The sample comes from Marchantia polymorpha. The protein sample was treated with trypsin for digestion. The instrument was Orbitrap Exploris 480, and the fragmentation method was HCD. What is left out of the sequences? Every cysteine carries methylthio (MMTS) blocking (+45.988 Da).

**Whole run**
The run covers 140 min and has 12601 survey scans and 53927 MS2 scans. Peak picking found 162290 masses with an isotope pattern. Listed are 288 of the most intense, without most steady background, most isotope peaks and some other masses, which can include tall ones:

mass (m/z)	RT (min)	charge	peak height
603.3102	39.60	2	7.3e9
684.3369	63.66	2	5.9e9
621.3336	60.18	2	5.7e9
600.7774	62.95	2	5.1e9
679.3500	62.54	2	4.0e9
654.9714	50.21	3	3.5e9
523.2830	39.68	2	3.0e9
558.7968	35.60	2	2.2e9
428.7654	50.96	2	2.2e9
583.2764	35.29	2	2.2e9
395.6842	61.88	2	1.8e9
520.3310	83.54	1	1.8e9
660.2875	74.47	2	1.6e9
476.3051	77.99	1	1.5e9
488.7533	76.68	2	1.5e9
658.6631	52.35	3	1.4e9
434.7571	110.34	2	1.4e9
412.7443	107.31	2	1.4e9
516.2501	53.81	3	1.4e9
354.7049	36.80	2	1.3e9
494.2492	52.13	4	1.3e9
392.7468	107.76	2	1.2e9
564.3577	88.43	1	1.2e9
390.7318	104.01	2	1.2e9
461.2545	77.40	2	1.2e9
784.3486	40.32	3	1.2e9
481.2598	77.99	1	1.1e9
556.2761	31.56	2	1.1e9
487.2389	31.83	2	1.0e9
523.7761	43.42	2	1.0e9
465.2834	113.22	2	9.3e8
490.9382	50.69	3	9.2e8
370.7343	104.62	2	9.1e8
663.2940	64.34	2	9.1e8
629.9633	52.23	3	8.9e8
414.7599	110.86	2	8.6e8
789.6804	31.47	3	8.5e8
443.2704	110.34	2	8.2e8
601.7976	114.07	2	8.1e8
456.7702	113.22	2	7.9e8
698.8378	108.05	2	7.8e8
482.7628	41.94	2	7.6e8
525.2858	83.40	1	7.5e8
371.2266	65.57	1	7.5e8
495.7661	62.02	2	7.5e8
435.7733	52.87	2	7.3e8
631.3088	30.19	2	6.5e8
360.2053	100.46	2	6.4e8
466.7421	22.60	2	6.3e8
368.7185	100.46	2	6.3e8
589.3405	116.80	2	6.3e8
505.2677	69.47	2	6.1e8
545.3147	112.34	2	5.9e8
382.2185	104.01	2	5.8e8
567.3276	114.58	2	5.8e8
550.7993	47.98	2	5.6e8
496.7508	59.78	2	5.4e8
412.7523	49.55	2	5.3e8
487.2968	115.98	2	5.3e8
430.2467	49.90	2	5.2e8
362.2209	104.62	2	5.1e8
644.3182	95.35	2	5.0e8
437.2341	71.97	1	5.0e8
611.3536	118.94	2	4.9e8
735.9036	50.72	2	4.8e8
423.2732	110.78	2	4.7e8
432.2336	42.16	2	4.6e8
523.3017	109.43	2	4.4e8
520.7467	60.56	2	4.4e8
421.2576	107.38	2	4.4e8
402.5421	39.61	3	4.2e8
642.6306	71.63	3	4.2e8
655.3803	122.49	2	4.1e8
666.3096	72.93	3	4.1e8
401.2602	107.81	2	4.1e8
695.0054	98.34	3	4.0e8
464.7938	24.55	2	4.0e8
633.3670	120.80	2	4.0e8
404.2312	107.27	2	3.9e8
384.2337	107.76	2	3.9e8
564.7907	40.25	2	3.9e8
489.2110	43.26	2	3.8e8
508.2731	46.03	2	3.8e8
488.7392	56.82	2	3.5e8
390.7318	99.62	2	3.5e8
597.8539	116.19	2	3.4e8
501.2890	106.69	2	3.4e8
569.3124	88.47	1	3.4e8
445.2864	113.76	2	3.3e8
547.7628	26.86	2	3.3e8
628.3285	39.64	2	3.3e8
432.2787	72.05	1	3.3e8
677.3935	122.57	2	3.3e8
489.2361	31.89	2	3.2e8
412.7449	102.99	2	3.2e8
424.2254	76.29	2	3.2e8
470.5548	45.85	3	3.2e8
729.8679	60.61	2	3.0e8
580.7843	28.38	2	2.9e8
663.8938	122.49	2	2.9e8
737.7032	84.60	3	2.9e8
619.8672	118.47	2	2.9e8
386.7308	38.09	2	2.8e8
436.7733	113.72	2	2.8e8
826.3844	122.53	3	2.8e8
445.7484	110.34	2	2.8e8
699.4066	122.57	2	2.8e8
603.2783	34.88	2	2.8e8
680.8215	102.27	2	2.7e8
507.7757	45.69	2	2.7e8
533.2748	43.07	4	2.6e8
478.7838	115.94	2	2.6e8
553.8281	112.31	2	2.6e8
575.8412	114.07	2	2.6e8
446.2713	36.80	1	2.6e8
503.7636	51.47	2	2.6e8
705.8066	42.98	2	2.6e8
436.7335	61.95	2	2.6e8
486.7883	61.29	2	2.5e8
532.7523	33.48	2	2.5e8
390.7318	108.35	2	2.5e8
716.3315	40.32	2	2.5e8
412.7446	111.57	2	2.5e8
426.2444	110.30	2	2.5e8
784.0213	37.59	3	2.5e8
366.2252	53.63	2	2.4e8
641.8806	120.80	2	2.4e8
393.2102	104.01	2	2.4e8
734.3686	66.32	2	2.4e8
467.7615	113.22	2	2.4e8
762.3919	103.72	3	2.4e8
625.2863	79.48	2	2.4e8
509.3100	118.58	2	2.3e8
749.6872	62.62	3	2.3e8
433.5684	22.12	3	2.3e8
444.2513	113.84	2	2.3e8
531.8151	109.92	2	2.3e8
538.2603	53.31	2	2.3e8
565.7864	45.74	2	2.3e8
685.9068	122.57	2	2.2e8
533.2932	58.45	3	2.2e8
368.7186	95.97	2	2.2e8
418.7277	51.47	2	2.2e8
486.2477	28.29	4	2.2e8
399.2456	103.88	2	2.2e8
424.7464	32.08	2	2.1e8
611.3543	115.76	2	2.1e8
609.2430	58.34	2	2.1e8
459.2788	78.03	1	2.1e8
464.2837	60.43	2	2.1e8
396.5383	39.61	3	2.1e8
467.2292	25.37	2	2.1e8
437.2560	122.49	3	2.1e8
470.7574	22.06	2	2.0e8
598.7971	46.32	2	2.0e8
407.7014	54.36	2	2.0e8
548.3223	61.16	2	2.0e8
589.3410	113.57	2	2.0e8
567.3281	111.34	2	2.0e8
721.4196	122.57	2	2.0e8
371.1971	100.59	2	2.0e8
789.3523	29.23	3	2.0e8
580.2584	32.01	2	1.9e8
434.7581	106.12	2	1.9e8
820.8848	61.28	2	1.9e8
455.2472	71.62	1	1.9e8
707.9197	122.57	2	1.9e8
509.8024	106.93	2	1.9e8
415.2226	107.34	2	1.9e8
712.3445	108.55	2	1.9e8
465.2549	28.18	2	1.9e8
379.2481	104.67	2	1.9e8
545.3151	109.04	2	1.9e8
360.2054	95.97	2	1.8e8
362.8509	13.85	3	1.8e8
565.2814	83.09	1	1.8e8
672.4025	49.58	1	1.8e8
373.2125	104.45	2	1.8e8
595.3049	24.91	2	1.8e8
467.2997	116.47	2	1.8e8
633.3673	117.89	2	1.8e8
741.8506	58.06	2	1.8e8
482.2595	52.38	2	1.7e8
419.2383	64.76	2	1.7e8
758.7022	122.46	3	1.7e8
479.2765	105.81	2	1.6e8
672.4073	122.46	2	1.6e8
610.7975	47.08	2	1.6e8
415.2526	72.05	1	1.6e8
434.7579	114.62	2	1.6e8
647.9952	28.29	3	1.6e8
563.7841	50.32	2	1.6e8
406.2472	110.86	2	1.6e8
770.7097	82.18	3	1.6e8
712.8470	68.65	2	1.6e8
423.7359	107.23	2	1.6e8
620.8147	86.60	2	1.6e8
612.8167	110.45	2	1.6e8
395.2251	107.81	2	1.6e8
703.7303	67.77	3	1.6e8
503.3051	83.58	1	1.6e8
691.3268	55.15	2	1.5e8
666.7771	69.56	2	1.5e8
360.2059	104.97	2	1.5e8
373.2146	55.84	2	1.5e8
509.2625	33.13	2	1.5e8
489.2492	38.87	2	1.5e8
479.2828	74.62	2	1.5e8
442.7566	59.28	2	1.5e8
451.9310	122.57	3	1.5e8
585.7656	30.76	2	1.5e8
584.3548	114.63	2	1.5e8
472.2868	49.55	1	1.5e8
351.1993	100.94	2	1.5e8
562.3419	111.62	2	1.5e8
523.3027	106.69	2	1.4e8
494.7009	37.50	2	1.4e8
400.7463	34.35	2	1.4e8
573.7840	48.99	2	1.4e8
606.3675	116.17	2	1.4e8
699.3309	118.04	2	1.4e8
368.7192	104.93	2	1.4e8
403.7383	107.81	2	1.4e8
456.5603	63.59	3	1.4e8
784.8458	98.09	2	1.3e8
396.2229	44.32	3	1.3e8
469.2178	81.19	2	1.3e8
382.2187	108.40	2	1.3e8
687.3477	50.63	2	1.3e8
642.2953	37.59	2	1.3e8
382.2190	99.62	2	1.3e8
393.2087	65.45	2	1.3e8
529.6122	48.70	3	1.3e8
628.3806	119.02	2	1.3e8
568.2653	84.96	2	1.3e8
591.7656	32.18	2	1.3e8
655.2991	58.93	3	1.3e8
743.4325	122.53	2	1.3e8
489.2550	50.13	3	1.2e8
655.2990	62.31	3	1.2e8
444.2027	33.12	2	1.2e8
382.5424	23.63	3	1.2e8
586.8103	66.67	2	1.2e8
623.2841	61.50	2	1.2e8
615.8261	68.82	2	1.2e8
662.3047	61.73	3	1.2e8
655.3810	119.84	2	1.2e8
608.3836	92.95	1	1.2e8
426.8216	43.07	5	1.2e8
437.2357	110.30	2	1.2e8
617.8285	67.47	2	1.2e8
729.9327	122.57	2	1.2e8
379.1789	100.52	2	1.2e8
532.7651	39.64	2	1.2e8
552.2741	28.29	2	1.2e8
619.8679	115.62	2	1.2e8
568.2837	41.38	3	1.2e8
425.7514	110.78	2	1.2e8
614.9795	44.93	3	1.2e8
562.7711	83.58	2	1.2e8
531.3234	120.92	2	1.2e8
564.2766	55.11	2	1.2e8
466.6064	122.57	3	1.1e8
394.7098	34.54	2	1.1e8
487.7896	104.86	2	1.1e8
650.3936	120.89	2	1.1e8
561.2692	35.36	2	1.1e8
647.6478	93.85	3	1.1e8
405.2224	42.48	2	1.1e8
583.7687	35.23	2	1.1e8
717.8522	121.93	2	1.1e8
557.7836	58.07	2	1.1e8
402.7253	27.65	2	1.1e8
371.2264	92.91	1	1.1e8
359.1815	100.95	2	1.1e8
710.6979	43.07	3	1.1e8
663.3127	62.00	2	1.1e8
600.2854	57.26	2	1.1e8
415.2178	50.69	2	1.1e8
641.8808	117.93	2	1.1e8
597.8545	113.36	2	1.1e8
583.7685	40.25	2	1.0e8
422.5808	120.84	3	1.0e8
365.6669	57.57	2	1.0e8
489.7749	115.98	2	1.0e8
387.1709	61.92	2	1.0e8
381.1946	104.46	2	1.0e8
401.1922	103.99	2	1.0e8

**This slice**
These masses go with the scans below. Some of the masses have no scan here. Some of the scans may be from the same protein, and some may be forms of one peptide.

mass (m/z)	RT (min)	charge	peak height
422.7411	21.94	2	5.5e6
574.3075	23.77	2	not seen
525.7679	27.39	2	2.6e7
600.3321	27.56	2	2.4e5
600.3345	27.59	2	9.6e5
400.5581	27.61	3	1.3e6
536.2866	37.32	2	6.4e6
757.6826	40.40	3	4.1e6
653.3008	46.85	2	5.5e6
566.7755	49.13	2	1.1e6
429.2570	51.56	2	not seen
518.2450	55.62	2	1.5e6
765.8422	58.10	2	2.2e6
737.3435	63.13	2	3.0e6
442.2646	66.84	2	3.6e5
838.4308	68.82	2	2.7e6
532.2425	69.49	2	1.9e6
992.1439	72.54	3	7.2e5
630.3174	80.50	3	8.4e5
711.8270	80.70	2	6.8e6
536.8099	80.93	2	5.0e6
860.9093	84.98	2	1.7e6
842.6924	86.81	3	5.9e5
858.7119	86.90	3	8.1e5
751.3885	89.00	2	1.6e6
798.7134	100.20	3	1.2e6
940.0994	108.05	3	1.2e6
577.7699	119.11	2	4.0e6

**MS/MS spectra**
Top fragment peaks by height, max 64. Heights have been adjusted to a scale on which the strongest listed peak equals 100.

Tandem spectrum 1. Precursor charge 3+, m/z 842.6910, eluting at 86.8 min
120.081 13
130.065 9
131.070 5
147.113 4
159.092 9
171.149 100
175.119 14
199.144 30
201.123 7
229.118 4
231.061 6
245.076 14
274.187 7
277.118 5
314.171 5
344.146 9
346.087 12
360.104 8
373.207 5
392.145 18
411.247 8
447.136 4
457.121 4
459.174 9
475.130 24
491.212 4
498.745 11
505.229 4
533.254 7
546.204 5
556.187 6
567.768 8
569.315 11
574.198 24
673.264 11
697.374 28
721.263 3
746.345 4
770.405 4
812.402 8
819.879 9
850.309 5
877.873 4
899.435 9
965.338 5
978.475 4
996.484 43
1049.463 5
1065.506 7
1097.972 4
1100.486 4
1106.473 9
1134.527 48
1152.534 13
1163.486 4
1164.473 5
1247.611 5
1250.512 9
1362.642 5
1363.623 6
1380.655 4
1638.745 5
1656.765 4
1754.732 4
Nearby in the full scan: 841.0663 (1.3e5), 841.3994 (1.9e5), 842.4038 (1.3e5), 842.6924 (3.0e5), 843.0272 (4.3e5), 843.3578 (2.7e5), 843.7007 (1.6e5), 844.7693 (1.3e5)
Interpretation: VVDDDEVFEDLSS[Phospho]PSDQGTHVR (prob. 0.99)
Ions assigned: 175.119 [y1], 274.187 [y2], 411.247 [y3], 569.315 [y5], 697.374 [y6], 812.402 [y7], 899.435 [y8], 996.484 [y9], 498.745 [y9++], 1250.512 [y11], 1754.732 [y15], 877.873 [y15++], 1164.473 [y20++], 199.144 [b2], 314.171 [b3], 673.264 [b6], 1163.486 [b10], 978.475 [y9-H2O], 1065.506 [y10-H3PO4], 533.254 [y10-H3PO4++], 1152.534 [y11-H3PO4], 1380.655 [y13-H3PO4], 1656.765 [y15-H3PO4], 171.149 [a2], 201.123 [internal-LS], 229.118 [internal-EV], 231.061 [internal-DD], 245.076 [internal-DE], 277.118 [internal-FE], 344.146 [internal-DEV], 346.087 [internal-DDD], 360.104 [internal-DDE], 392.145 [internal-FED], 459.174 [internal-DDEV], 475.130 [internal-DDDE], 491.212 [internal-DEVF], 505.229 [internal-EVFE], 120.081 [imm(F)]

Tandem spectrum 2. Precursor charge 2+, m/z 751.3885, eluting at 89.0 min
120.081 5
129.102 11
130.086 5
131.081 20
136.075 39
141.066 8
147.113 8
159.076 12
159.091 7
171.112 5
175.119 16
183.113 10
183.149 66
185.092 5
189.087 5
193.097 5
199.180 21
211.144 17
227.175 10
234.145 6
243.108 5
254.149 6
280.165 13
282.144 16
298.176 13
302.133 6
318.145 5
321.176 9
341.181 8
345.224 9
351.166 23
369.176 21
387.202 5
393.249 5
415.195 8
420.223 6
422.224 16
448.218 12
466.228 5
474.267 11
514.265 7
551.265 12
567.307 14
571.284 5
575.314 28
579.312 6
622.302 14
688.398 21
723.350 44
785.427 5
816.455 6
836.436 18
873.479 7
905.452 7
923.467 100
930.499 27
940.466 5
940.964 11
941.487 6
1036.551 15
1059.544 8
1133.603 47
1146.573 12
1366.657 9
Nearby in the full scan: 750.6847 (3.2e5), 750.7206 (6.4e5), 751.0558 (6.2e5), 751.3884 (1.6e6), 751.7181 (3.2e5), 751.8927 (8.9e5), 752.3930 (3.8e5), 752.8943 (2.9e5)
Interpretation: [Gln->pyro-Glu]-QVASPISITAETSSK (prob. 0.99)
Ions assigned: 147.113 [y1], 234.145 [y2], 321.176 [y3], 422.224 [y4], 551.265 [y5], 622.302 [y6], 723.350 [y7], 836.436 [y8], 923.467 [y9], 1036.551 [y10], 1133.603 [y11], 567.307 [y11++], 282.144 [b3], 369.176 [b4], 466.228 [b5], 579.312 [b6], 129.102 [y1-H2O], 130.086 [y1-NH3], 905.452 [y9-H2O], 193.097 [b2-H2O], 351.166 [b4-H2O], 448.218 [b5-H2O], 183.113 [a2], 254.149 [a3], 341.181 [a4], 131.081 [internal-AS-CO], 141.066 [internal-AS-H2O], 159.076 [internal-AS], 171.112 [internal-VA], 183.149 [internal-PI-CO], 185.092 [internal-SP], 189.087 [internal-TS], 211.144 [internal-PI], 280.165 [internal-SPI-H2O], 298.176 [internal-SPI], 302.133 [internal-TAE]

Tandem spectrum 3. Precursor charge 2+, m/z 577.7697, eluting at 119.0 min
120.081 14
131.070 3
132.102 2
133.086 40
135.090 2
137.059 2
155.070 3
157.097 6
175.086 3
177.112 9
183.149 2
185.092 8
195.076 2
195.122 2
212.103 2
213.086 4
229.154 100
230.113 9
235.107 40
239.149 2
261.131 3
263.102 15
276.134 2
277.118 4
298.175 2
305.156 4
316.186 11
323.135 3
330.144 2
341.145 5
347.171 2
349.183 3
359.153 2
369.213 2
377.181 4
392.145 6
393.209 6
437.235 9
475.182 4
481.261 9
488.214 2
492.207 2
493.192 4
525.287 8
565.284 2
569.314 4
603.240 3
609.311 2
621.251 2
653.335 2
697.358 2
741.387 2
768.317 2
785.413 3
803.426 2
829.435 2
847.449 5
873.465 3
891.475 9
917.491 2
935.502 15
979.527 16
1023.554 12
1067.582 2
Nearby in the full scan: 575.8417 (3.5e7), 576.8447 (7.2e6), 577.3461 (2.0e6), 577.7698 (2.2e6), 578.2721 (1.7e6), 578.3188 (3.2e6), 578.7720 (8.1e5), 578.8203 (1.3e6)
Interpretation: DFETQFASPL (prob. 0.99)
Ions assigned: 132.102 [y1], 229.154 [y2], 316.186 [y3], 263.102 [b2], 392.145 [b3], 493.192 [b4], 621.251 [b5], 768.317 [b6], 298.175 [y3-H2O], 369.213 [y4-H2O], 475.182 [b4-H2O], 603.240 [b5-H2O], 235.107 [a2], 157.097 [internal-SP-CO], 185.092 [internal-SP], 212.103 [internal-TQ-H2O], 230.113 [internal-TQ], 276.134 [internal-QF], 277.118 [internal-FE], 341.145 [internal-ETQ-H2O], 347.171 [internal-QFA], 359.153 [internal-ETQ], 377.181 [internal-TQF], 120.081 [imm(F)]

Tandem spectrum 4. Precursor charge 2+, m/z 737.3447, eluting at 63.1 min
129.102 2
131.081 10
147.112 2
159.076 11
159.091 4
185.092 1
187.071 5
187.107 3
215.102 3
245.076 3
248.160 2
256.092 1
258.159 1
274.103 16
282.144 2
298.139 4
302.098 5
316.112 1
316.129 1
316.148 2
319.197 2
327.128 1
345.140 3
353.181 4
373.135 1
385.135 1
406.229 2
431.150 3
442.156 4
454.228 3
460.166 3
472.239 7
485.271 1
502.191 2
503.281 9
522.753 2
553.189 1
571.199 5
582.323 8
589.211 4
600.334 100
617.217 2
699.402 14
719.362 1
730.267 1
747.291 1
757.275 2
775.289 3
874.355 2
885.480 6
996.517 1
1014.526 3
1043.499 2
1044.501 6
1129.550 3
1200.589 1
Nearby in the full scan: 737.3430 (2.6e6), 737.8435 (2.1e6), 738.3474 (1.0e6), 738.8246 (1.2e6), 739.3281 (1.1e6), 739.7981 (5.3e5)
Interpretation: SADADEWVPPSATK (prob. 0.99)
Ions assigned: 147.112 [y1], 248.160 [y2], 319.197 [y3], 406.229 [y4], 503.281 [y5], 600.334 [y6], 699.402 [y7], 885.480 [y8], 1014.526 [y9], 1129.550 [y10], 1200.589 [y11], 159.076 [b2], 274.103 [b3], 345.140 [b4], 460.166 [b5], 589.211 [b6], 775.289 [b7], 874.355 [b8], 129.102 [y1-H2O], 485.271 [y5-H2O], 582.323 [y6-H2O], 996.517 [y9-H2O], 256.092 [b3-H2O], 327.128 [b4-H2O], 442.156 [b5-H2O], 571.199 [b6-H2O], 757.275 [b7-H2O], 131.081 [a2], 747.291 [a7], 185.092 [internal-PS], 187.071 [internal-AD], 245.076 [internal-DE], 282.144 [internal-PPS], 302.098 [internal-DAD], 316.112 [internal-ADE], 316.129 [internal-EW], 353.181 [internal-PPSA], 373.135 [internal-ADAD], 454.228 [internal-PPSAT], 502.191 [internal-ADEW], 159.091 [imm(W)]

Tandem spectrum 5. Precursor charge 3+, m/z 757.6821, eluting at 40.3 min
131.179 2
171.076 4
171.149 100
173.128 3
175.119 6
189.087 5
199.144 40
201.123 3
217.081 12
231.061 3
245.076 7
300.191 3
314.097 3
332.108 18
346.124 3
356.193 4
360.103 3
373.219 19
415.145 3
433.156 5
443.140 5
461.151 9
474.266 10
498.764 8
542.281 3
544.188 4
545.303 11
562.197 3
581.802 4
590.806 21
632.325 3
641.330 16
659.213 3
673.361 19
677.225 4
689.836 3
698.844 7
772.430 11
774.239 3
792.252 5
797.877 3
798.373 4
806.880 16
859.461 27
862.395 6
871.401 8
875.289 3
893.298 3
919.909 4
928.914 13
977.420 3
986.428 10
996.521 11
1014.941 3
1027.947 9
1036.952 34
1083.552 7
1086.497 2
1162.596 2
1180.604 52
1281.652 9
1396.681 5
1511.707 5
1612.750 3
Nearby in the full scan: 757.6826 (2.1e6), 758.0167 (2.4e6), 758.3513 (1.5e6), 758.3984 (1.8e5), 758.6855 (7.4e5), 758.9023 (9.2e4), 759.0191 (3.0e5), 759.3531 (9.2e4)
Interpretation: VVTDDETDDTPSHSVQATPTR (prob. 0.99)
Ions assigned: 175.119 [y1], 373.219 [y3], 474.266 [y4], 545.303 [y5], 673.361 [y6], 772.430 [y7], 859.461 [y8], 996.521 [y9], 498.764 [y9++], 1083.552 [y10], 542.281 [y10++], 1180.604 [y11], 590.806 [y11++], 1281.652 [y12], 641.330 [y12++], 1396.681 [y13], 698.844 [y13++], 1511.707 [y14], 1612.750 [y15], 806.880 [y15++], 871.401 [y16++], 928.914 [y17++], 986.428 [y18++], 1036.952 [y19++], 199.144 [b2], 300.191 [b3], 356.193 [y3-NH3], 1162.596 [y11-H2O], 581.802 [y11-H2O++], 632.325 [y12-H2O++], 689.836 [y13-H2O++], 797.877 [y15-H2O++], 798.373 [y15-NH3++], 862.395 [y16-H2O++], 919.909 [y17-H2O++], 977.420 [y18-H2O++], 1027.947 [y19-H2O++], 171.149 [a2], 173.128 [internal-VT-CO], 189.087 [internal-TD-CO], 201.123 [internal-VT], 217.081 [internal-TD], 231.061 [internal-DD], 245.076 [internal-DE], 314.097 [internal-TDD-H2O], 332.108 [internal-TDD], 346.124 [internal-DET], 360.103 [internal-DDE], 433.156 [internal-TDDT], 461.151 [internal-TDDE]

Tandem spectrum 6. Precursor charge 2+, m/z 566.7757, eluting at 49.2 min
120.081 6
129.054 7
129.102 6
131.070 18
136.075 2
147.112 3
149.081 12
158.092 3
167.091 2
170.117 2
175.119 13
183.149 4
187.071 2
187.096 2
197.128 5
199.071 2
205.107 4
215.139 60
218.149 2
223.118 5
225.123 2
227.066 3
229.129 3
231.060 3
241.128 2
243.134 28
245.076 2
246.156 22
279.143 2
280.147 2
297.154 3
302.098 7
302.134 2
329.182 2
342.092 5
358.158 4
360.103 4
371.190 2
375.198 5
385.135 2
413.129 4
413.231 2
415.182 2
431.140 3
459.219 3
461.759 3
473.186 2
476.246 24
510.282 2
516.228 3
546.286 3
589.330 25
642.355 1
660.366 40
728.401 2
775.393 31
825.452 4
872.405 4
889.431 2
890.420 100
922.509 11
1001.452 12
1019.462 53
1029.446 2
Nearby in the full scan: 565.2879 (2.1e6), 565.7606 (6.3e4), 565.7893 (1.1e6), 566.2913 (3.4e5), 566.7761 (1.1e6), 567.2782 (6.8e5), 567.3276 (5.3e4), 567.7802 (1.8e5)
Interpretation: IEDDALTEAR (prob. 0.99)
Ions assigned: 175.119 [y1], 246.156 [y2], 375.198 [y3], 476.246 [y4], 589.330 [y5], 660.366 [y6], 775.393 [y7], 890.420 [y8], 1019.462 [y9], 243.134 [b2], 358.158 [b3], 473.186 [b4], 158.092 [y1-NH3], 229.129 [y2-NH3], 459.219 [y4-NH3], 642.355 [y6-H2O], 872.405 [y8-H2O], 1001.452 [y9-H2O], 225.123 [b2-H2O], 215.139 [a2], 187.071 [internal-DA], 227.066 [internal-ED-H2O], 231.060 [internal-DD], 245.076 [internal-ED], 302.098 [internal-DDA], 302.134 [internal-TEA], 342.092 [internal-EDD-H2O], 360.103 [internal-EDD], 415.182 [internal-DDAL], 431.140 [internal-EDDA]

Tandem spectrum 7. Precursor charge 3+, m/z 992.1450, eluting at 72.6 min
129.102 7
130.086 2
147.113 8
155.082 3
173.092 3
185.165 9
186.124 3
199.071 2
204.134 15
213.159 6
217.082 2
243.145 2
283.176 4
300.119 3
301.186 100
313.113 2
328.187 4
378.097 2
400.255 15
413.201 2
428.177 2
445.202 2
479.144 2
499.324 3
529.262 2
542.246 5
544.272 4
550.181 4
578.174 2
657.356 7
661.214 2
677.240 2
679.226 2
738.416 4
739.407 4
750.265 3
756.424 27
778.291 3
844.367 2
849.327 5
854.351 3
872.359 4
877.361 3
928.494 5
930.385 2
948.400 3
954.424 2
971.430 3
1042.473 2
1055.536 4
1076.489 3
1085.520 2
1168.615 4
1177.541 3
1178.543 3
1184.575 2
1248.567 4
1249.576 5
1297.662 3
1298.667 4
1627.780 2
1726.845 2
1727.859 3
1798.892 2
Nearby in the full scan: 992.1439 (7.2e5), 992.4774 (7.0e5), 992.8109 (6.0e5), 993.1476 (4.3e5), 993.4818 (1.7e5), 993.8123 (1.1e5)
Interpretation: LVDSNKVPSDLEGGSEVATDM[Oxidation]DAEVVPGK (prob. 0.99)
Ions assigned: 147.113 [y1], 204.134 [y2], 301.186 [y3], 400.255 [y4], 499.324 [y5], 1076.489 [y10], 1177.541 [y11], 1248.567 [y12], 213.159 [b2], 328.187 [b3], 529.262 [b5], 657.356 [b6], 756.424 [b7], 1055.536 [b10], 1168.615 [b11], 1297.662 [b12], 1627.780 [b16], 1726.845 [b17], 129.102 [y1-H2O], 130.086 [y1-NH3], 186.124 [y2-H2O], 283.176 [y3-H2O], 1184.575 [y12-CH4SO], 738.416 [b7-H2O], 185.165 [a2], 155.082 [internal-PG], 173.092 [internal-AT], 199.071 [internal-SE-H2O], 217.082 [internal-SE], 243.145 [internal-NK], 300.119 [internal-PSD], 378.097 [internal-DM[Oxidation]D], 413.201 [internal-PSDL], 445.202 [internal-DSNK], 479.144 [internal-TDM[Oxidation]D], 542.246 [internal-PSDLE], 1178.543 [y11 iso1], 1249.576 [y12 iso1], 1298.667 [b12 iso1], 1727.859 [b17 iso1]

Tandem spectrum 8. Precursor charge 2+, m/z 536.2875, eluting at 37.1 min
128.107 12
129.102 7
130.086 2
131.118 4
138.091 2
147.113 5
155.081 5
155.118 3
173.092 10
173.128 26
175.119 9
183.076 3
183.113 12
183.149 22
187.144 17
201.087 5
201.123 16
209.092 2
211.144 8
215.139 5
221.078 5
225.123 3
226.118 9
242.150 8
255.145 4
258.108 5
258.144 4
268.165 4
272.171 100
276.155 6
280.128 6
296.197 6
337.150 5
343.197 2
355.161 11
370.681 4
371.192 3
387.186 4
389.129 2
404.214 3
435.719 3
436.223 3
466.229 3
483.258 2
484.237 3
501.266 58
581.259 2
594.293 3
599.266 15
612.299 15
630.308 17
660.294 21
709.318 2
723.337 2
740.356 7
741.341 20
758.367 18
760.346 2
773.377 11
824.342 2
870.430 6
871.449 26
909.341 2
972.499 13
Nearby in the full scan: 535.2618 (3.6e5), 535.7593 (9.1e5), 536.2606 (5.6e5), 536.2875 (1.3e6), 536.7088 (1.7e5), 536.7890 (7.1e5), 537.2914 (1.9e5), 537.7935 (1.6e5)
Interpretation: VTLQEPQEK (prob. 0.99)
Ions assigned: 147.113 [y1], 276.155 [y2], 404.214 [y3], 501.266 [y4], 630.308 [y5], 758.367 [y6], 871.449 [y7], 972.499 [y8], 201.123 [b2], 129.102 [y1-H2O], 130.086 [y1-NH3], 258.144 [y2-H2O], 387.186 [y3-NH3], 483.258 [y4-H2O], 484.237 [y4-NH3], 612.299 [y5-H2O], 740.356 [y6-H2O], 741.341 [y6-NH3], 370.681 [y6-H2O++], 183.113 [b2-H2O], 296.197 [b3-H2O], 173.128 [a2], 187.144 [internal-TL-CO], 215.139 [internal-TL], 226.118 [internal-PQ], 242.150 [internal-LQ], 258.108 [internal-QE], 337.150 [internal-QEP-H2O], 343.197 [internal-TLQ], 355.161 [internal-QEP], 371.192 [internal-LQE]

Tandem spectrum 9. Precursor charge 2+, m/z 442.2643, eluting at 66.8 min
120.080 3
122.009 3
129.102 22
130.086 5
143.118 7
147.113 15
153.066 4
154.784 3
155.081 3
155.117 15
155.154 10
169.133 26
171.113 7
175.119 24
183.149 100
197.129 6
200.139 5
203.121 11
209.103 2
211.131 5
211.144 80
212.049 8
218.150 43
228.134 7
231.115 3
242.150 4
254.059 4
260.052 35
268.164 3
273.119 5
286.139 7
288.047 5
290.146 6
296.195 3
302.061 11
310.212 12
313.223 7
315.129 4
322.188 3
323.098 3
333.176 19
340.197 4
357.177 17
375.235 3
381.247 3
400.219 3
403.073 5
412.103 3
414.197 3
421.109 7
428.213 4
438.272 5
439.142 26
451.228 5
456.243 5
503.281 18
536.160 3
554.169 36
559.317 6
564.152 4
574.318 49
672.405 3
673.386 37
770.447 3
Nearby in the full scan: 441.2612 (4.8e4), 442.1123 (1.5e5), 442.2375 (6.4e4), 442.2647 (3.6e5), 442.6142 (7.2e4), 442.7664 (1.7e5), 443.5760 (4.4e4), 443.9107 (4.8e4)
Interpretation: [Delta:H(2)C(2)]-LAVAGIDAK (prob. 0.85)
Ions assigned: 147.113 [y1], 218.150 [y2], 333.176 [y3], 503.281 [y5], 574.318 [y6], 673.386 [y7], 211.144 [b2], 310.212 [b3], 381.247 [b4], 438.272 [b5], 129.102 [y1-H2O], 130.086 [y1-NH3], 200.139 [y2-H2O], 183.149 [a2], 143.118 [internal-AV-CO], 171.113 [internal-AV], 228.134 [internal-VAG], 242.150 [internal-AVA], 286.139 [internal-GID], 357.177 [internal-AGID]

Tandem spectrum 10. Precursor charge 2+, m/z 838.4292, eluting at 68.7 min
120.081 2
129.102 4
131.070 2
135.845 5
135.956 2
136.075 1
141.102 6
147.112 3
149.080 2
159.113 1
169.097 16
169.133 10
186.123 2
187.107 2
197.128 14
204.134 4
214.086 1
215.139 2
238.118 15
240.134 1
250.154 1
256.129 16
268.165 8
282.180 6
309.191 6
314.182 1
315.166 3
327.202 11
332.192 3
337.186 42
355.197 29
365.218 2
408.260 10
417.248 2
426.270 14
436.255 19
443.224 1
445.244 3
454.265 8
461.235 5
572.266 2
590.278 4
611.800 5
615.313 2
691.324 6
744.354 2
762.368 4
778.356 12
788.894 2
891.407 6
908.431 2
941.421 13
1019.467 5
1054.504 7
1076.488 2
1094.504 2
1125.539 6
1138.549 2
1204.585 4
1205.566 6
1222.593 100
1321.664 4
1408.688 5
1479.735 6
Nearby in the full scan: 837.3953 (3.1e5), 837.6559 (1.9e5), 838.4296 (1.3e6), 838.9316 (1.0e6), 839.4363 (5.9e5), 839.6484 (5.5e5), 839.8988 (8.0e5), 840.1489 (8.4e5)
Interpretation: VPASVPALYSTEEQGK (prob. 0.99)
Ions assigned: 147.112 [y1], 204.134 [y2], 332.192 [y3], 461.235 [y4], 590.278 [y5], 691.324 [y6], 778.356 [y7], 941.421 [y8], 1054.504 [y9], 1125.539 [y10], 1222.593 [y11], 611.800 [y11++], 1321.664 [y12], 1408.688 [y13], 1479.735 [y14], 788.894 [y15++], 197.128 [b2], 268.165 [b3], 355.197 [b4], 454.265 [b5], 129.102 [y1-H2O], 186.123 [y2-H2O], 187.107 [y2-NH3], 314.182 [y3-H2O], 315.166 [y3-NH3], 443.224 [y4-H2O], 572.266 [y5-H2O], 1204.585 [y11-H2O], 1205.566 [y11-NH3], 250.154 [b3-H2O], 337.186 [b4-H2O], 436.255 [b5-H2O], 169.133 [a2], 327.202 [a4], 426.270 [a5], 141.102 [internal-PA-CO], 169.097 [internal-PA], 238.118 [internal-PAS-H2O], 256.129 [internal-PAS], 282.180 [internal-PAL], 445.244 [internal-PALY], 136.075 [imm(Y)]

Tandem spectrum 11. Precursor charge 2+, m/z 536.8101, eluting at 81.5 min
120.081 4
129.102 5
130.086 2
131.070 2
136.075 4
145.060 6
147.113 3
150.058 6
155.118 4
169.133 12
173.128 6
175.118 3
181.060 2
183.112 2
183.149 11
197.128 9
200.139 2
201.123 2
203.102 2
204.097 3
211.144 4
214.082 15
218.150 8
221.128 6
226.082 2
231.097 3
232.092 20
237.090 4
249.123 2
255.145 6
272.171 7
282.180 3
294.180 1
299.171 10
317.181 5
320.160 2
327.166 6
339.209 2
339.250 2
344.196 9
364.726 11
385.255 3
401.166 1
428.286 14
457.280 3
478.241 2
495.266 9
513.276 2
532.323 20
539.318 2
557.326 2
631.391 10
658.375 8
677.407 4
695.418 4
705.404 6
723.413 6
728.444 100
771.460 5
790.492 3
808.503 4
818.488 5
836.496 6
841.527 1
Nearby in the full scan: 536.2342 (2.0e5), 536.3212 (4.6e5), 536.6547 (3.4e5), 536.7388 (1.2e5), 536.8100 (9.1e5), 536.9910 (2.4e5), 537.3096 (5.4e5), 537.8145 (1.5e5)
Interpretation: SGSIPVFIPR (prob. 0.99)
Ions assigned: 175.118 [y1], 272.171 [y2], 385.255 [y3], 532.323 [y4], 631.391 [y5], 728.444 [y6], 364.726 [y6++], 841.527 [y7], 145.060 [b2], 232.092 [b3], 255.145 [y2-NH3], 214.082 [b3-H2O], 327.166 [b4-H2O], 204.097 [a3], 169.133 [internal-PV-CO], 173.128 [internal-SI-CO], 183.112 [internal-SI-H2O], 183.149 [internal-IP-CO], 197.128 [internal-PV], 201.123 [internal-SI], 211.144 [internal-IP], 344.196 [internal-PVF], 457.280 [internal-IPVF], 120.081 [imm(F)]
Probably co-isolated: ENLRPILLTEPIAK/3 at m/z 536.32, with 147.113 [y1], 218.150 [y2], 428.286 [y4], 513.276 [b4], 557.326 [y5], 658.375 [y6], 723.413 [b6], 771.460 [y7], 836.496 [b7]

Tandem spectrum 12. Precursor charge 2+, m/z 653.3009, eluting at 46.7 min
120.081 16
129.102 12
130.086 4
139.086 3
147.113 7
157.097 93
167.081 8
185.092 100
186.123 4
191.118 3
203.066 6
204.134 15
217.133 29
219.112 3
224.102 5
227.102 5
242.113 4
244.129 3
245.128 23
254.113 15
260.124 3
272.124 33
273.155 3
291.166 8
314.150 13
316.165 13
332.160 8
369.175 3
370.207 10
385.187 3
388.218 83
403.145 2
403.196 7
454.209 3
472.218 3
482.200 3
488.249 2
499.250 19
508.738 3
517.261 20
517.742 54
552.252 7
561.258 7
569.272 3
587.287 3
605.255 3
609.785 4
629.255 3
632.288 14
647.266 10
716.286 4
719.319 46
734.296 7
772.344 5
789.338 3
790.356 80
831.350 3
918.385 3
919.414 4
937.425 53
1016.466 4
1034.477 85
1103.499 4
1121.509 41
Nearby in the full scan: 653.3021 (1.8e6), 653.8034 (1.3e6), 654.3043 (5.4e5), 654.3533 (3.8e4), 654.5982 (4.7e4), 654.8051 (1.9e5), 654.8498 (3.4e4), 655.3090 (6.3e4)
Interpretation: SPSPFASDEPSGK (prob. 0.99)
Ions assigned: 147.113 [y1], 204.134 [y2], 291.166 [y3], 388.218 [y4], 517.261 [y5], 632.288 [y6], 719.319 [y7], 790.356 [y8], 937.425 [y9], 1034.477 [y10], 517.742 [y10++], 1121.509 [y11], 561.258 [y11++], 609.785 [y12++], 185.092 [b2], 272.124 [b3], 369.175 [b4], 587.287 [b6], 789.338 [b8], 918.385 [b9], 129.102 [y1-H2O], 130.086 [y1-NH3], 186.123 [y2-H2O], 273.155 [y3-H2O], 370.207 [y4-H2O], 499.250 [y5-H2O], 772.344 [y8-H2O], 919.414 [y9-H2O], 1016.466 [y10-H2O], 508.738 [y10-H2O++], 1103.499 [y11-H2O], 552.252 [y11-H2O++], 167.081 [b2-H2O], 254.113 [b3-H2O], 569.272 [b6-H2O], 157.097 [a2], 244.129 [a3], 191.118 [internal-FA-CO], 203.066 [internal-SD], 217.133 [internal-PF-CO], 219.112 [internal-FA], 224.102 [internal-PSG-H2O], 227.102 [internal-EP], 242.113 [internal-PSG], 245.128 [internal-PF], 314.150 [internal-SPF-H2O], 316.165 [internal-PFA], 332.160 [internal-SPF], 403.145 [internal-ASDE], 403.196 [internal-SPFA], 647.266 [internal-PFASDE], 120.081 [imm(F)]

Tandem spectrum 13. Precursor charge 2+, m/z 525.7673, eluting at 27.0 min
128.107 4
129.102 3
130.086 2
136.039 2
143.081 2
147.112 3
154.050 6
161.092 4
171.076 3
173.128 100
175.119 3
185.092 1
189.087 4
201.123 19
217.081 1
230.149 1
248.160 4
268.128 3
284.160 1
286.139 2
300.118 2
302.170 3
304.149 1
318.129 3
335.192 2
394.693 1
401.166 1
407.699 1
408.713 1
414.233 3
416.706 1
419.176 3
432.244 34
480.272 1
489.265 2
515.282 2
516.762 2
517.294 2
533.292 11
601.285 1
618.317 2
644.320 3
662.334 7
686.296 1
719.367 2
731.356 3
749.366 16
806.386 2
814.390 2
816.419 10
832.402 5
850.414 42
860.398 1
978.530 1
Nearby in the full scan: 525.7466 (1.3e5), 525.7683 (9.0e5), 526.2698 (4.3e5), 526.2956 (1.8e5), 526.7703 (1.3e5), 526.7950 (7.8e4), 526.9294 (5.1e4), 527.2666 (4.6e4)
Interpretation: SITSETPSTK (prob. 0.99)
Ions assigned: 147.112 [y1], 248.160 [y2], 335.192 [y3], 432.244 [y4], 533.292 [y5], 662.334 [y6], 749.366 [y7], 850.414 [y8], 201.123 [b2], 302.170 [b3], 129.102 [y1-H2O], 130.086 [y1-NH3], 230.149 [y2-H2O], 414.233 [y4-H2O], 515.282 [y5-H2O], 644.320 [y6-H2O], 731.356 [y7-H2O], 832.402 [y8-H2O], 416.706 [y8-H2O++], 284.160 [b3-H2O], 601.285 [b6-H2O], 173.128 [a2], 516.762 [prec-H2O++], 161.092 [internal-TS-CO], 171.076 [internal-TS-H2O], 185.092 [internal-PS], 189.087 [internal-TS], 217.081 [internal-SE], 268.128 [internal-TPS-H2O], 286.139 [internal-TPS], 300.118 [internal-TSE-H2O], 318.129 [internal-TSE], 419.176 [internal-TSET]

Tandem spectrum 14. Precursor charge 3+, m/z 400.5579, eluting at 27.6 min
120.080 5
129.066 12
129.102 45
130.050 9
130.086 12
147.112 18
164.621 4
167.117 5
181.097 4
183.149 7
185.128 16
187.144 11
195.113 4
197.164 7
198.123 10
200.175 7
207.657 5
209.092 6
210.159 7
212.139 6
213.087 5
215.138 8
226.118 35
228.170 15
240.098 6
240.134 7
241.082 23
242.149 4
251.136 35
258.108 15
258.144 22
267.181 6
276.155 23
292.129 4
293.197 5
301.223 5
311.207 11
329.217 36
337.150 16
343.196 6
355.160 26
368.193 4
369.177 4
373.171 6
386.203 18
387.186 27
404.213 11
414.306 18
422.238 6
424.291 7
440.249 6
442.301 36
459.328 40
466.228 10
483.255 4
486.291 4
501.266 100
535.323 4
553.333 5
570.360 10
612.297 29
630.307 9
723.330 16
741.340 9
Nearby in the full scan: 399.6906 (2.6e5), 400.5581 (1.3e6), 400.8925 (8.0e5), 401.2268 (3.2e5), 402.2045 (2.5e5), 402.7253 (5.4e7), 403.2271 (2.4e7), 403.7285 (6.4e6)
Against scan 8, the neutral mass is about 128.09 Da heavier. Recurring here: that scan's y1, y2, y3, y4 and y5. Moved by the same mass: that scan's b2 to 329.217 (b3 here).
Interpretation: KVTLQEPQEK (prob. 0.99)
Ions assigned: 147.112 [y1], 276.155 [y2], 404.213 [y3], 501.266 [y4], 251.136 [y4++], 630.307 [y5], 228.170 [b2], 329.217 [b3], 442.301 [b4], 570.360 [b5], 129.102 [y1-H2O], 130.086 [y1-NH3], 258.144 [y2-H2O], 386.203 [y3-H2O], 387.186 [y3-NH3], 483.255 [y4-H2O], 612.297 [y5-H2O], 741.340 [y6-NH3], 210.159 [b2-H2O], 311.207 [b3-H2O], 424.291 [b4-H2O], 553.333 [b5-NH3], 200.175 [a2], 301.223 [a3], 414.306 [a4], 187.144 [internal-TL-CO], 198.123 [internal-PQ-CO], 215.138 [internal-TL], 226.118 [internal-PQ], 240.098 [internal-QE-H2O], 242.149 [internal-LQ], 258.108 [internal-QE], 337.150 [internal-QEP-H2O], 343.196 [internal-TLQ], 355.160 [internal-QEP]

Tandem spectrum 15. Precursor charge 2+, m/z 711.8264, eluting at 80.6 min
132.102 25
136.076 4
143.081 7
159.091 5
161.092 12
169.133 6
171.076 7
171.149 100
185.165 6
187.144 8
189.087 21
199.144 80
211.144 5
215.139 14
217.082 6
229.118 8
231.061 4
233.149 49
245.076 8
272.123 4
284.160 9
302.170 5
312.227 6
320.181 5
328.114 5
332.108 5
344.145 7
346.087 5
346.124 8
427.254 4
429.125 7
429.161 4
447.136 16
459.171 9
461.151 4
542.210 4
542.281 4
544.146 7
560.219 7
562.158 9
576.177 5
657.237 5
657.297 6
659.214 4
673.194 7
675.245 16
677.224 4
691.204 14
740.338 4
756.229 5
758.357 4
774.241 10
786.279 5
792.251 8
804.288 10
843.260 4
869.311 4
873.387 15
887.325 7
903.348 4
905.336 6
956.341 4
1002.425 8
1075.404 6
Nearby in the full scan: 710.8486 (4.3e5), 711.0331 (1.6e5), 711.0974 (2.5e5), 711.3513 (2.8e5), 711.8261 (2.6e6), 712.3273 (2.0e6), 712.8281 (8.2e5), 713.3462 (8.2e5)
Interpretation: VVIDDDTDETSTL (prob. 0.99)
Ions assigned: 132.102 [y1], 233.149 [y2], 320.181 [y3], 199.144 [b2], 312.227 [b3], 427.254 [b4], 542.281 [b5], 758.357 [b7], 873.387 [b8], 1002.425 [b9], 215.139 [y2-H2O], 302.170 [y3-H2O], 740.338 [b7-H2O], 171.149 [a2], 161.092 [internal-TS-CO], 171.076 [internal-TS-H2O], 189.087 [internal-TS], 217.082 [internal-DT], 229.118 [internal-ID], 231.061 [internal-DD], 245.076 [internal-DE], 328.114 [internal-TDE-H2O], 332.108 [internal-DDT], 344.145 [internal-IDD], 346.087 [internal-DDD], 346.124 [internal-TDE], 447.136 [internal-DDDT], 459.171 [internal-IDDD], 461.151 [internal-DTDE]

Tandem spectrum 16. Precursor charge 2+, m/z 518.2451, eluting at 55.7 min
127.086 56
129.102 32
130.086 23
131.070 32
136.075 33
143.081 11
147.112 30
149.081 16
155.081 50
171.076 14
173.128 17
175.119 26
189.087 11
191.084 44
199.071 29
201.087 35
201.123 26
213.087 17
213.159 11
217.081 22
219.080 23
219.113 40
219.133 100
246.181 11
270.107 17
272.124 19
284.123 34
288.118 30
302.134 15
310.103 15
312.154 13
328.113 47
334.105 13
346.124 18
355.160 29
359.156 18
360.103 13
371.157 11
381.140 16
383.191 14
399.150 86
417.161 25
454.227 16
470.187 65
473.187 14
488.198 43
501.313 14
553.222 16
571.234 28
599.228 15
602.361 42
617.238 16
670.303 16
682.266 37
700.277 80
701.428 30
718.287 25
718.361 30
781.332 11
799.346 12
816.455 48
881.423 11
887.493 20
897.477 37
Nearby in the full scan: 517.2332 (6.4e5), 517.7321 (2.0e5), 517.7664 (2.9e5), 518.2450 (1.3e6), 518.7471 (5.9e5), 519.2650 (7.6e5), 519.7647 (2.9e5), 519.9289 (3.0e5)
Interpretation: ESEAAETVIS (prob. 0.99)
Ions assigned: 219.133 [y2], 217.081 [b2], 346.124 [b3], 417.161 [b4], 488.198 [b5], 617.238 [b6], 718.287 [b7], 201.123 [y2-H2O], 199.071 [b2-H2O], 328.113 [b3-H2O], 399.150 [b4-H2O], 470.187 [b5-H2O], 599.228 [b6-H2O], 700.277 [b7-H2O], 799.346 [b8-H2O], 189.087 [a2], 270.107 [internal-SEA-H2O], 272.124 [internal-EAA], 284.123 [internal-AET-H2O], 288.118 [internal-SEA], 302.134 [internal-AET], 359.156 [internal-SEAA]

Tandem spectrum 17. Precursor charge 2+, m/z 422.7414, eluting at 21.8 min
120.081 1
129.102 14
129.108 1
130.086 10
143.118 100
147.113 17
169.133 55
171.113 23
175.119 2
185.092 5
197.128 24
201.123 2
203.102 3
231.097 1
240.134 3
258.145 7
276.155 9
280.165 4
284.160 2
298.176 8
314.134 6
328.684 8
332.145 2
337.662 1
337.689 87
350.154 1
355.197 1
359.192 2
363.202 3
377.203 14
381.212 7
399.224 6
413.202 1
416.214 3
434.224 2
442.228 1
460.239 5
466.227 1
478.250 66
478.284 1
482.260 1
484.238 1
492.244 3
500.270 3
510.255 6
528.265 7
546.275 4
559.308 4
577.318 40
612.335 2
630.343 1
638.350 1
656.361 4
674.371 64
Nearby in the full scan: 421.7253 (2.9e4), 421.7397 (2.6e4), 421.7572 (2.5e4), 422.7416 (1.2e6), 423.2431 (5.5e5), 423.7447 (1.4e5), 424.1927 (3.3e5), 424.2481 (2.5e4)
Interpretation: AVPVTTEK (prob. 0.99)
Ions assigned: 147.113 [y1], 276.155 [y2], 377.203 [y3], 478.250 [y4], 577.318 [y5], 674.371 [y6], 337.689 [y6++], 171.113 [b2], 129.102 [y1-H2O], 130.086 [y1-NH3], 258.145 [y2-H2O], 359.192 [y3-H2O], 460.239 [y4-H2O], 559.308 [y5-H2O], 656.361 [y6-H2O], 328.684 [y6-H2O++], 143.118 [a2], 169.133 [internal-VP-CO], 185.092 [internal-TT-H2O], 197.128 [internal-VP], 201.123 [internal-VT], 203.102 [internal-TT], 231.097 [internal-TE], 280.165 [internal-PVT-H2O], 298.176 [internal-PVT], 314.134 [internal-TTE-H2O], 332.145 [internal-TTE], 399.224 [internal-PVTT], 528.265 [internal-PVTTE]

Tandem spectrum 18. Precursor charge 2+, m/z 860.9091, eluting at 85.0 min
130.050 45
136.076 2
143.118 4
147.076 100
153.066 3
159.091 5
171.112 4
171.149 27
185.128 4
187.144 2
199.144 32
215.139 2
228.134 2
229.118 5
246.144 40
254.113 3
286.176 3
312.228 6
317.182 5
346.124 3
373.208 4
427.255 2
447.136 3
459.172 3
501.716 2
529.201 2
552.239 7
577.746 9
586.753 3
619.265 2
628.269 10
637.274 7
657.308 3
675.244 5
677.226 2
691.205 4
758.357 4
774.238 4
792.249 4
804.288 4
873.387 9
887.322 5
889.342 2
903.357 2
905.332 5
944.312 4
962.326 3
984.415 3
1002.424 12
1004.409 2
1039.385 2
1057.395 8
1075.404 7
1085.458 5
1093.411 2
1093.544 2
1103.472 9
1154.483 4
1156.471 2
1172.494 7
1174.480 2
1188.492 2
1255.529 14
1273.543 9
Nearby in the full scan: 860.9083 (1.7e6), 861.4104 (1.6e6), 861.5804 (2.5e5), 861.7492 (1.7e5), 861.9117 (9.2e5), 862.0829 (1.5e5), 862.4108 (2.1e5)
Compared with scan 15, the neutral mass is about 298.17 Da heavier. Shared peaks include that scan's b2, b3, b4, b7, b8 and b9.
Interpretation: VVIDDDTDETSTLAVQ (prob. 0.99)
Ions assigned: 147.076 [y1], 246.144 [y2], 317.182 [y3], 199.144 [b2], 312.228 [b3], 427.255 [b4], 657.308 [b6], 758.357 [b7], 873.387 [b8], 1002.424 [b9], 1103.472 [b10], 130.050 [y1-NH3], 228.134 [y2-H2O], 229.118 [y2-NH3], 984.415 [b9-H2O], 1085.458 [b10-H2O], 1172.494 [b11-H2O], 1273.543 [b12-H2O], 171.149 [a2], 143.118 [internal-AV-CO], 171.112 [internal-AV], 185.128 [internal-LA], 187.144 [internal-TL-CO], 215.139 [internal-TL], 286.176 [internal-TLA], 346.124 [internal-TDE], 373.208 [internal-STLA], 447.136 [internal-DDDT], 459.172 [internal-IDDD]

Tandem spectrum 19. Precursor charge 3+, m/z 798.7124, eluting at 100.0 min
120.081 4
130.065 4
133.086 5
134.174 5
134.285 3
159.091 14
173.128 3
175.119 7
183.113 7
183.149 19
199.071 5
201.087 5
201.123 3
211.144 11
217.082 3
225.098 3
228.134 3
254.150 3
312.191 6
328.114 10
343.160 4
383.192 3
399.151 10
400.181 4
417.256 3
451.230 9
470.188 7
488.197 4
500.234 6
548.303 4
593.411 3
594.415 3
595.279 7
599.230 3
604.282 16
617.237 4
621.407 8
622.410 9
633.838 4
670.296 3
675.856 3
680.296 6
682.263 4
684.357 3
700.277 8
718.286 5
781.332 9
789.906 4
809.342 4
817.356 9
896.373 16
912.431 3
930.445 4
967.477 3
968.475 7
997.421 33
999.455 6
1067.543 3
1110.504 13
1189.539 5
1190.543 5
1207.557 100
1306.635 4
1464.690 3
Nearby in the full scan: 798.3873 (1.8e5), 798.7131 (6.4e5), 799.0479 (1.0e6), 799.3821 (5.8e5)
Against scan 16, this peptide measures about 1358.64 Da heavier. Recurring here: that scan's b2, b5, b6 and b7.
Interpretation: ESEAAETVISAVPLTSENDFER (prob. 0.99)
Ions assigned: 175.119 [y1], 451.230 [y3], 680.296 [y5], 809.342 [y6], 896.373 [y7], 997.421 [y8], 1110.504 [y9], 1207.557 [y10], 604.282 [y10++], 1306.635 [y11], 1464.690 [y13], 217.082 [b2], 488.197 [b5], 617.237 [b6], 718.286 [b7], 817.356 [b8], 930.445 [b9], 1189.539 [y10-H2O], 595.279 [y10-H2O++], 199.071 [b2-H2O], 328.114 [b3-H2O], 399.151 [b4-H2O], 470.188 [b5-H2O], 599.230 [b6-H2O], 700.277 [b7-H2O], 912.431 [b9-H2O], 999.455 [b10-H2O], 173.128 [internal-TV-CO], 183.113 [internal-TV-H2O], 183.149 [internal-PL-CO], 201.087 [internal-EA], 201.123 [internal-TV], 211.144 [internal-PL], 312.191 [internal-PLT], 120.081 [imm(F)], 1190.543 [y10-H2O iso1]

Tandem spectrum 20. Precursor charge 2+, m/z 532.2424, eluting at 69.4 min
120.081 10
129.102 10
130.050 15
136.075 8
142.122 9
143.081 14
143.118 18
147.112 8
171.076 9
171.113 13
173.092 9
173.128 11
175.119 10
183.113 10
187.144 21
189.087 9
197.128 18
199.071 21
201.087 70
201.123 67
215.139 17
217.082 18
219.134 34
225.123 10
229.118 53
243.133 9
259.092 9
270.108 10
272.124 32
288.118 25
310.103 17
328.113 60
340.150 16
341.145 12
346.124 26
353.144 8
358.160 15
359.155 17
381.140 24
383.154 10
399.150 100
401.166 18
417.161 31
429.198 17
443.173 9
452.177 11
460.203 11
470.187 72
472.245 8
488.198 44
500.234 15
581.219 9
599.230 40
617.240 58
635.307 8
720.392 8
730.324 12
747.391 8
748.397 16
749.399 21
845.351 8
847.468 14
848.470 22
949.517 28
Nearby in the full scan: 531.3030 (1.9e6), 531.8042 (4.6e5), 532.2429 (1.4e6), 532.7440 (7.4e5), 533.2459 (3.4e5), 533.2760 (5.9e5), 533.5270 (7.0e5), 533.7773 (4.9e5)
Interpretation: ESEAAEIDIS (prob. 0.99)
Ions assigned: 219.134 [y2], 217.082 [b2], 346.124 [b3], 417.161 [b4], 488.198 [b5], 617.240 [b6], 730.324 [b7], 845.351 [b8], 201.123 [y2-H2O], 199.071 [b2-H2O], 328.113 [b3-H2O], 399.150 [b4-H2O], 470.187 [b5-H2O], 599.230 [b6-H2O], 189.087 [a2], 460.203 [a5], 143.081 [internal-AA], 173.092 [internal-EA-CO], 201.087 [internal-EA], 215.139 [internal-EI-CO], 225.123 [internal-EI-H2O], 229.118 [internal-ID], 243.133 [internal-EI], 270.108 [internal-SEA-H2O], 272.124 [internal-EAA], 288.118 [internal-SEA], 340.150 [internal-EID-H2O], 358.160 [internal-EID], 359.155 [internal-SEAA], 401.166 [internal-EAAE], 429.198 [internal-AEID]

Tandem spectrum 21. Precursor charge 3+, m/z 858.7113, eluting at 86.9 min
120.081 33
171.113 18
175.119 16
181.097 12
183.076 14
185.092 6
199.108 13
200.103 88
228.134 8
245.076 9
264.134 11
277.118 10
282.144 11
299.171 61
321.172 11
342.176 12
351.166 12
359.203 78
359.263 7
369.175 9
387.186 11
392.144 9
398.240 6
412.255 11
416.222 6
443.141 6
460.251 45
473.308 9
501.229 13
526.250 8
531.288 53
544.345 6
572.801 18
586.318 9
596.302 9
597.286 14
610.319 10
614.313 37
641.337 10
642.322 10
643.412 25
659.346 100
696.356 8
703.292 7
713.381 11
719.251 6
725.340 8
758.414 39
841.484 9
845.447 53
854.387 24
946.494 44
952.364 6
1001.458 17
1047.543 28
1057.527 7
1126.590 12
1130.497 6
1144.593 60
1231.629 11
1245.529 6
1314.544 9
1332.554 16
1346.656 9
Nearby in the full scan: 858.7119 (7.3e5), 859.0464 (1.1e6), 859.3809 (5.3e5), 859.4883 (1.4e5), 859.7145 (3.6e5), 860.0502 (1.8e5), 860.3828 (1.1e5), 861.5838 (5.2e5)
Interpretation: AQVIS[Phospho]EDEFEDSPTTSVQATPSR (prob. 0.95)
Ions assigned: 175.119 [y1], 359.203 [y3], 460.251 [y4], 531.288 [y5], 659.346 [y6], 758.414 [y7], 845.447 [y8], 946.494 [y9], 1047.543 [y10], 1144.593 [y11], 572.801 [y11++], 1231.629 [y12], 1346.656 [y13], 200.103 [b2], 299.171 [b3], 412.255 [b4], 952.364 [b8], 342.176 [y3-NH3], 641.337 [y6-H2O], 642.322 [y6-NH3], 321.172 [y6-H2O++], 1126.590 [y11-H2O], 183.076 [b2-NH3], 282.144 [b3-NH3], 610.319 [b6-H3PO4], 725.340 [b7-H3PO4], 854.387 [b8-H3PO4], 1001.458 [b9-H3PO4], 1130.497 [b10-H3PO4], 1245.529 [b11-H3PO4], 1332.554 [b12-H3PO4], 171.113 [internal-PT-CO], 181.097 [internal-PT-H2O], 185.092 [internal-SP], 199.108 [internal-PT], 228.134 [internal-QV], 245.076 [internal-ED], 277.118 [internal-EF], 387.186 [internal-SPTT], 392.144 [internal-DEF], 614.313 [internal-PTTSVQ], 120.081 [imm(F)]

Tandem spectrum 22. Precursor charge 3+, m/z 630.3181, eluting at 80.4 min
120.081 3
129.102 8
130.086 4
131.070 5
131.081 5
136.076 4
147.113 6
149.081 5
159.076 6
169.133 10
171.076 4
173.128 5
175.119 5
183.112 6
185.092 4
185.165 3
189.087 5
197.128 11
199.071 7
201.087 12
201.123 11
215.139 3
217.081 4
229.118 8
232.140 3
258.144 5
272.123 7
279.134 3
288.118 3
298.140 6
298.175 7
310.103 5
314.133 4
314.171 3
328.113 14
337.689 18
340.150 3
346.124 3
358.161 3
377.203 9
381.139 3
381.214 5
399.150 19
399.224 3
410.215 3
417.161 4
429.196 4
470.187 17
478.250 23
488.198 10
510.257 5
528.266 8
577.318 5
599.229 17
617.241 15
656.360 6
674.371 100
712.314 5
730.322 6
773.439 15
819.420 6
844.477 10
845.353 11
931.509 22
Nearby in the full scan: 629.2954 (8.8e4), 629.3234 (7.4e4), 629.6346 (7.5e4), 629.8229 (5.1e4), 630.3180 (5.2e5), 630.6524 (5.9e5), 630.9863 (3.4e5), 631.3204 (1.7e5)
Compared with scan 20, the neutral mass is about 825.46 Da heavier. Shared peaks include scan 20's b2, b3, b4, b5, b6, b7 and b8.
Interpretation: ESEAAEIDISAVPVTTEK (prob. 0.99)
Ions assigned: 147.113 [y1], 377.203 [y3], 478.250 [y4], 577.318 [y5], 674.371 [y6], 337.689 [y6++], 773.439 [y7], 844.477 [y8], 931.509 [y9], 217.081 [b2], 346.124 [b3], 417.161 [b4], 488.198 [b5], 617.241 [b6], 730.322 [b7], 845.353 [b8], 129.102 [y1-H2O], 130.086 [y1-NH3], 258.144 [y2-H2O], 656.360 [y6-H2O], 199.071 [b2-H2O], 328.113 [b3-H2O], 399.150 [b4-H2O], 470.187 [b5-H2O], 599.229 [b6-H2O], 712.314 [b7-H2O], 189.087 [a2], 131.081 [internal-SA-CO], 159.076 [internal-SA], 169.133 [internal-VP-CO], 173.128 [internal-IS-CO], 183.112 [internal-IS-H2O], 197.128 [internal-VP], 201.087 [internal-EA], 201.123 [internal-IS], 229.118 [internal-ID], 272.123 [internal-EAA], 288.118 [internal-SEA], 298.175 [internal-PVT], 314.171 [internal-AEI], 340.150 [internal-EID-H2O], 358.161 [internal-EID], 399.224 [internal-PVTT], 429.196 [internal-AEID], 528.266 [internal-PVTTE]

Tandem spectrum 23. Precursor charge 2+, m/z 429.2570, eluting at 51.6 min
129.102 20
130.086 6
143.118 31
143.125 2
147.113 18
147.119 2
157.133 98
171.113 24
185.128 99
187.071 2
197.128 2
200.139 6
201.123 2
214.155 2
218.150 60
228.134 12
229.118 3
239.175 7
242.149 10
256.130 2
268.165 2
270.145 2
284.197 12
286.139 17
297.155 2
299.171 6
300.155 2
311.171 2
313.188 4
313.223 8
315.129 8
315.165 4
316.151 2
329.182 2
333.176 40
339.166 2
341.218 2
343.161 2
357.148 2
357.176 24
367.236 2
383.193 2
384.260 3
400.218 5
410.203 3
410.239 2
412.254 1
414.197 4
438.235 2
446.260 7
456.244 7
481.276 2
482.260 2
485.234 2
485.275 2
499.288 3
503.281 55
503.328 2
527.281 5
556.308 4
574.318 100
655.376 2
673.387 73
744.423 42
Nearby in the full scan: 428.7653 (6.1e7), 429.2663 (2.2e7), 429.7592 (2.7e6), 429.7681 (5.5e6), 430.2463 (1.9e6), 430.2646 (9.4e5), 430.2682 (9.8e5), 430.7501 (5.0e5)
Compared with scan 9, the neutral mass is about 26.01 Da lighter. Recurring here: that scan's y1, y2, y3, y5, y6 and y7. Moved by the same mass: that scan's b2 to 185.128, b3 to 284.197, b5 to 412.254.
Interpretation: LAVAGIDAK (prob. 0.99)
Ions assigned: 147.113 [y1], 218.150 [y2], 333.176 [y3], 446.260 [y4], 503.281 [y5], 574.318 [y6], 673.387 [y7], 744.423 [y8], 185.128 [b2], 284.197 [b3], 412.254 [b5], 129.102 [y1-H2O], 130.086 [y1-NH3], 200.139 [y2-H2O], 201.123 [y2-NH3], 315.165 [y3-H2O], 316.151 [y3-NH3], 485.275 [y5-H2O], 556.308 [y6-H2O], 655.376 [y7-H2O], 157.133 [a2], 384.260 [a5], 143.118 [internal-AV-CO], 171.113 [internal-AV], 187.071 [internal-DA], 228.134 [internal-VAG], 229.118 [internal-ID], 242.149 [internal-AVA], 286.139 [internal-GID], 299.171 [internal-AVAG], 300.155 [internal-IDA], 341.218 [internal-VAGI], 357.176 [internal-AGID]

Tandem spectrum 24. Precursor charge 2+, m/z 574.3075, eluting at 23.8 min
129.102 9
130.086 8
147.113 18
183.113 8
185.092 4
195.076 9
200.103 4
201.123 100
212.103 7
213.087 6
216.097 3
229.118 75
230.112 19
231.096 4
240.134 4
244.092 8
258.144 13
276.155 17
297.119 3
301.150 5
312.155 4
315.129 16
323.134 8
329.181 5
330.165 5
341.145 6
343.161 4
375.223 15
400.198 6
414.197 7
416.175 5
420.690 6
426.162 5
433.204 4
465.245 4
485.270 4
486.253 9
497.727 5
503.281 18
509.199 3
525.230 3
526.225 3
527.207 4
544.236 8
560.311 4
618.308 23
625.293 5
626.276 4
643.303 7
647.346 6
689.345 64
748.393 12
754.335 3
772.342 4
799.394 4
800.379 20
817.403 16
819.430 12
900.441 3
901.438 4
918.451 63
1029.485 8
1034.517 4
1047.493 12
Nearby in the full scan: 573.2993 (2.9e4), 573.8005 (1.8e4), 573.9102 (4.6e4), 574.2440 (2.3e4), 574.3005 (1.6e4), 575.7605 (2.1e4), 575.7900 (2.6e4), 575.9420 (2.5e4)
Interpretation: LSQATSGTVQR (prob. 0.99)
Ions assigned: 560.311 [y5], 647.346 [y6], 748.393 [y7], 819.430 [y8], 1034.517 [y10], 201.123 [b2], 329.181 [b3], 465.245 [y9-H2O++], 183.113 [b2-H2O], 312.155 [b3-NH3], 240.134 [internal-GTV-H2O], 258.144 [internal-GTV], 301.150 [internal-QAT]

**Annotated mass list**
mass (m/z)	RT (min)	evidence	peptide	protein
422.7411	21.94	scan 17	AVPVTTEK	Uncharacterized protein (A0A176VWK6)
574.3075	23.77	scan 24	LSQATSGTVQR	Uncharacterized protein (A0A176VWK6)
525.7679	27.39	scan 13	SITSETPSTK	Uncharacterized protein (A0A176VWK6)
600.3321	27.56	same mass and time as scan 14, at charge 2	KVTLQEPQEK	Uncharacterized protein (A0A176VWK6)
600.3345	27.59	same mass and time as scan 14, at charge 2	KVTLQEPQEK	Uncharacterized protein (A0A176VWK6)
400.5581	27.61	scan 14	KVTLQEPQEK	Uncharacterized protein (A0A176VWK6)
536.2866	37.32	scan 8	VTLQEPQEK	Uncharacterized protein (A0A176VWK6)
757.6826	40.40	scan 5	VVTDDETDDTPSHSVQATPTR	Uncharacterized protein (A0A176VWK6)
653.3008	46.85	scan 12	SPSPFASDEPSGK	Uncharacterized protein (A0A176VWK6)
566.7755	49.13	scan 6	IEDDALTEAR	Uncharacterized protein (A0A176VWK6)
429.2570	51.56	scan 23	LAVAGIDAK	Uncharacterized protein (A0A176VWK6)
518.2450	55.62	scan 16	ESEAAETVIS	Uncharacterized protein (A0A176VWK6)
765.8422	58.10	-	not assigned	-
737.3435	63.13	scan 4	SADADEWVPPSATK	Uncharacterized protein (A0A176VWK6)
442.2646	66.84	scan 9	[Delta:H(2)C(2)]-LAVAGIDAK	Uncharacterized protein (A0A176VWK6)
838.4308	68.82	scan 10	VPASVPALYSTEEQGK	Uncharacterized protein (A0A176VWK6)
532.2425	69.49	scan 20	ESEAAEIDIS	Uncharacterized protein (A0A176VWK6)
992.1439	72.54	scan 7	LVDSNKVPSDLEGGSEVATDM[Oxidation]DAEVVPGK	Uncharacterized protein (A0A176VWK6)
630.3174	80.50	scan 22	ESEAAEIDISAVPVTTEK	Uncharacterized protein (A0A176VWK6)
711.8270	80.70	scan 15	VVIDDDTDETSTL	Uncharacterized protein (A0A176VWK6)
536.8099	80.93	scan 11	SGSIPVFIPR	Uncharacterized protein (A0A176VWK6)
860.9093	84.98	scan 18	VVIDDDTDETSTLAVQ	Uncharacterized protein (A0A176VWK6)
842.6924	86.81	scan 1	VVDDDEVFEDLSS[Phospho]PSDQGTHVR	Uncharacterized protein (A0A176VWK6)
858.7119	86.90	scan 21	AQVIS[Phospho]EDEFEDSPTTSVQATPSR	Uncharacterized protein (A0A176VWK6)
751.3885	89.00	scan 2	[Gln->pyro-Glu]-QVASPISITAETSSK	Uncharacterized protein (A0A176VWK6)
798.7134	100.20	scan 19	ESEAAETVISAVPLTSENDFER	Uncharacterized protein (A0A176VWK6)
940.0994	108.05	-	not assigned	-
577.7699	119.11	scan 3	DFETQFASPL	Uncharacterized protein (A0A176VWK6)

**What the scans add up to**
- Scans 1, 2, 3, 4, 5, 6, 7, 8, 9, 10, 11, 12, 13, 14, 15, 16, 17, 18, 19, 20, 21, 22, 23 and 24: 23 peptides of Uncharacterized protein (AXG93_1823s1020, A0A176VWK6). These scans cover residues 1123-1130, 1141-1150, 1270-1297, 1319-1355, 1382-1404, 1442-1479, 1485-1495, 1608-1617, 1624-1639, 1668-1690, 1730-1750, 1760-1775, 1789-1810, 1817-1830 and 1853-1862 of its 1905 residues.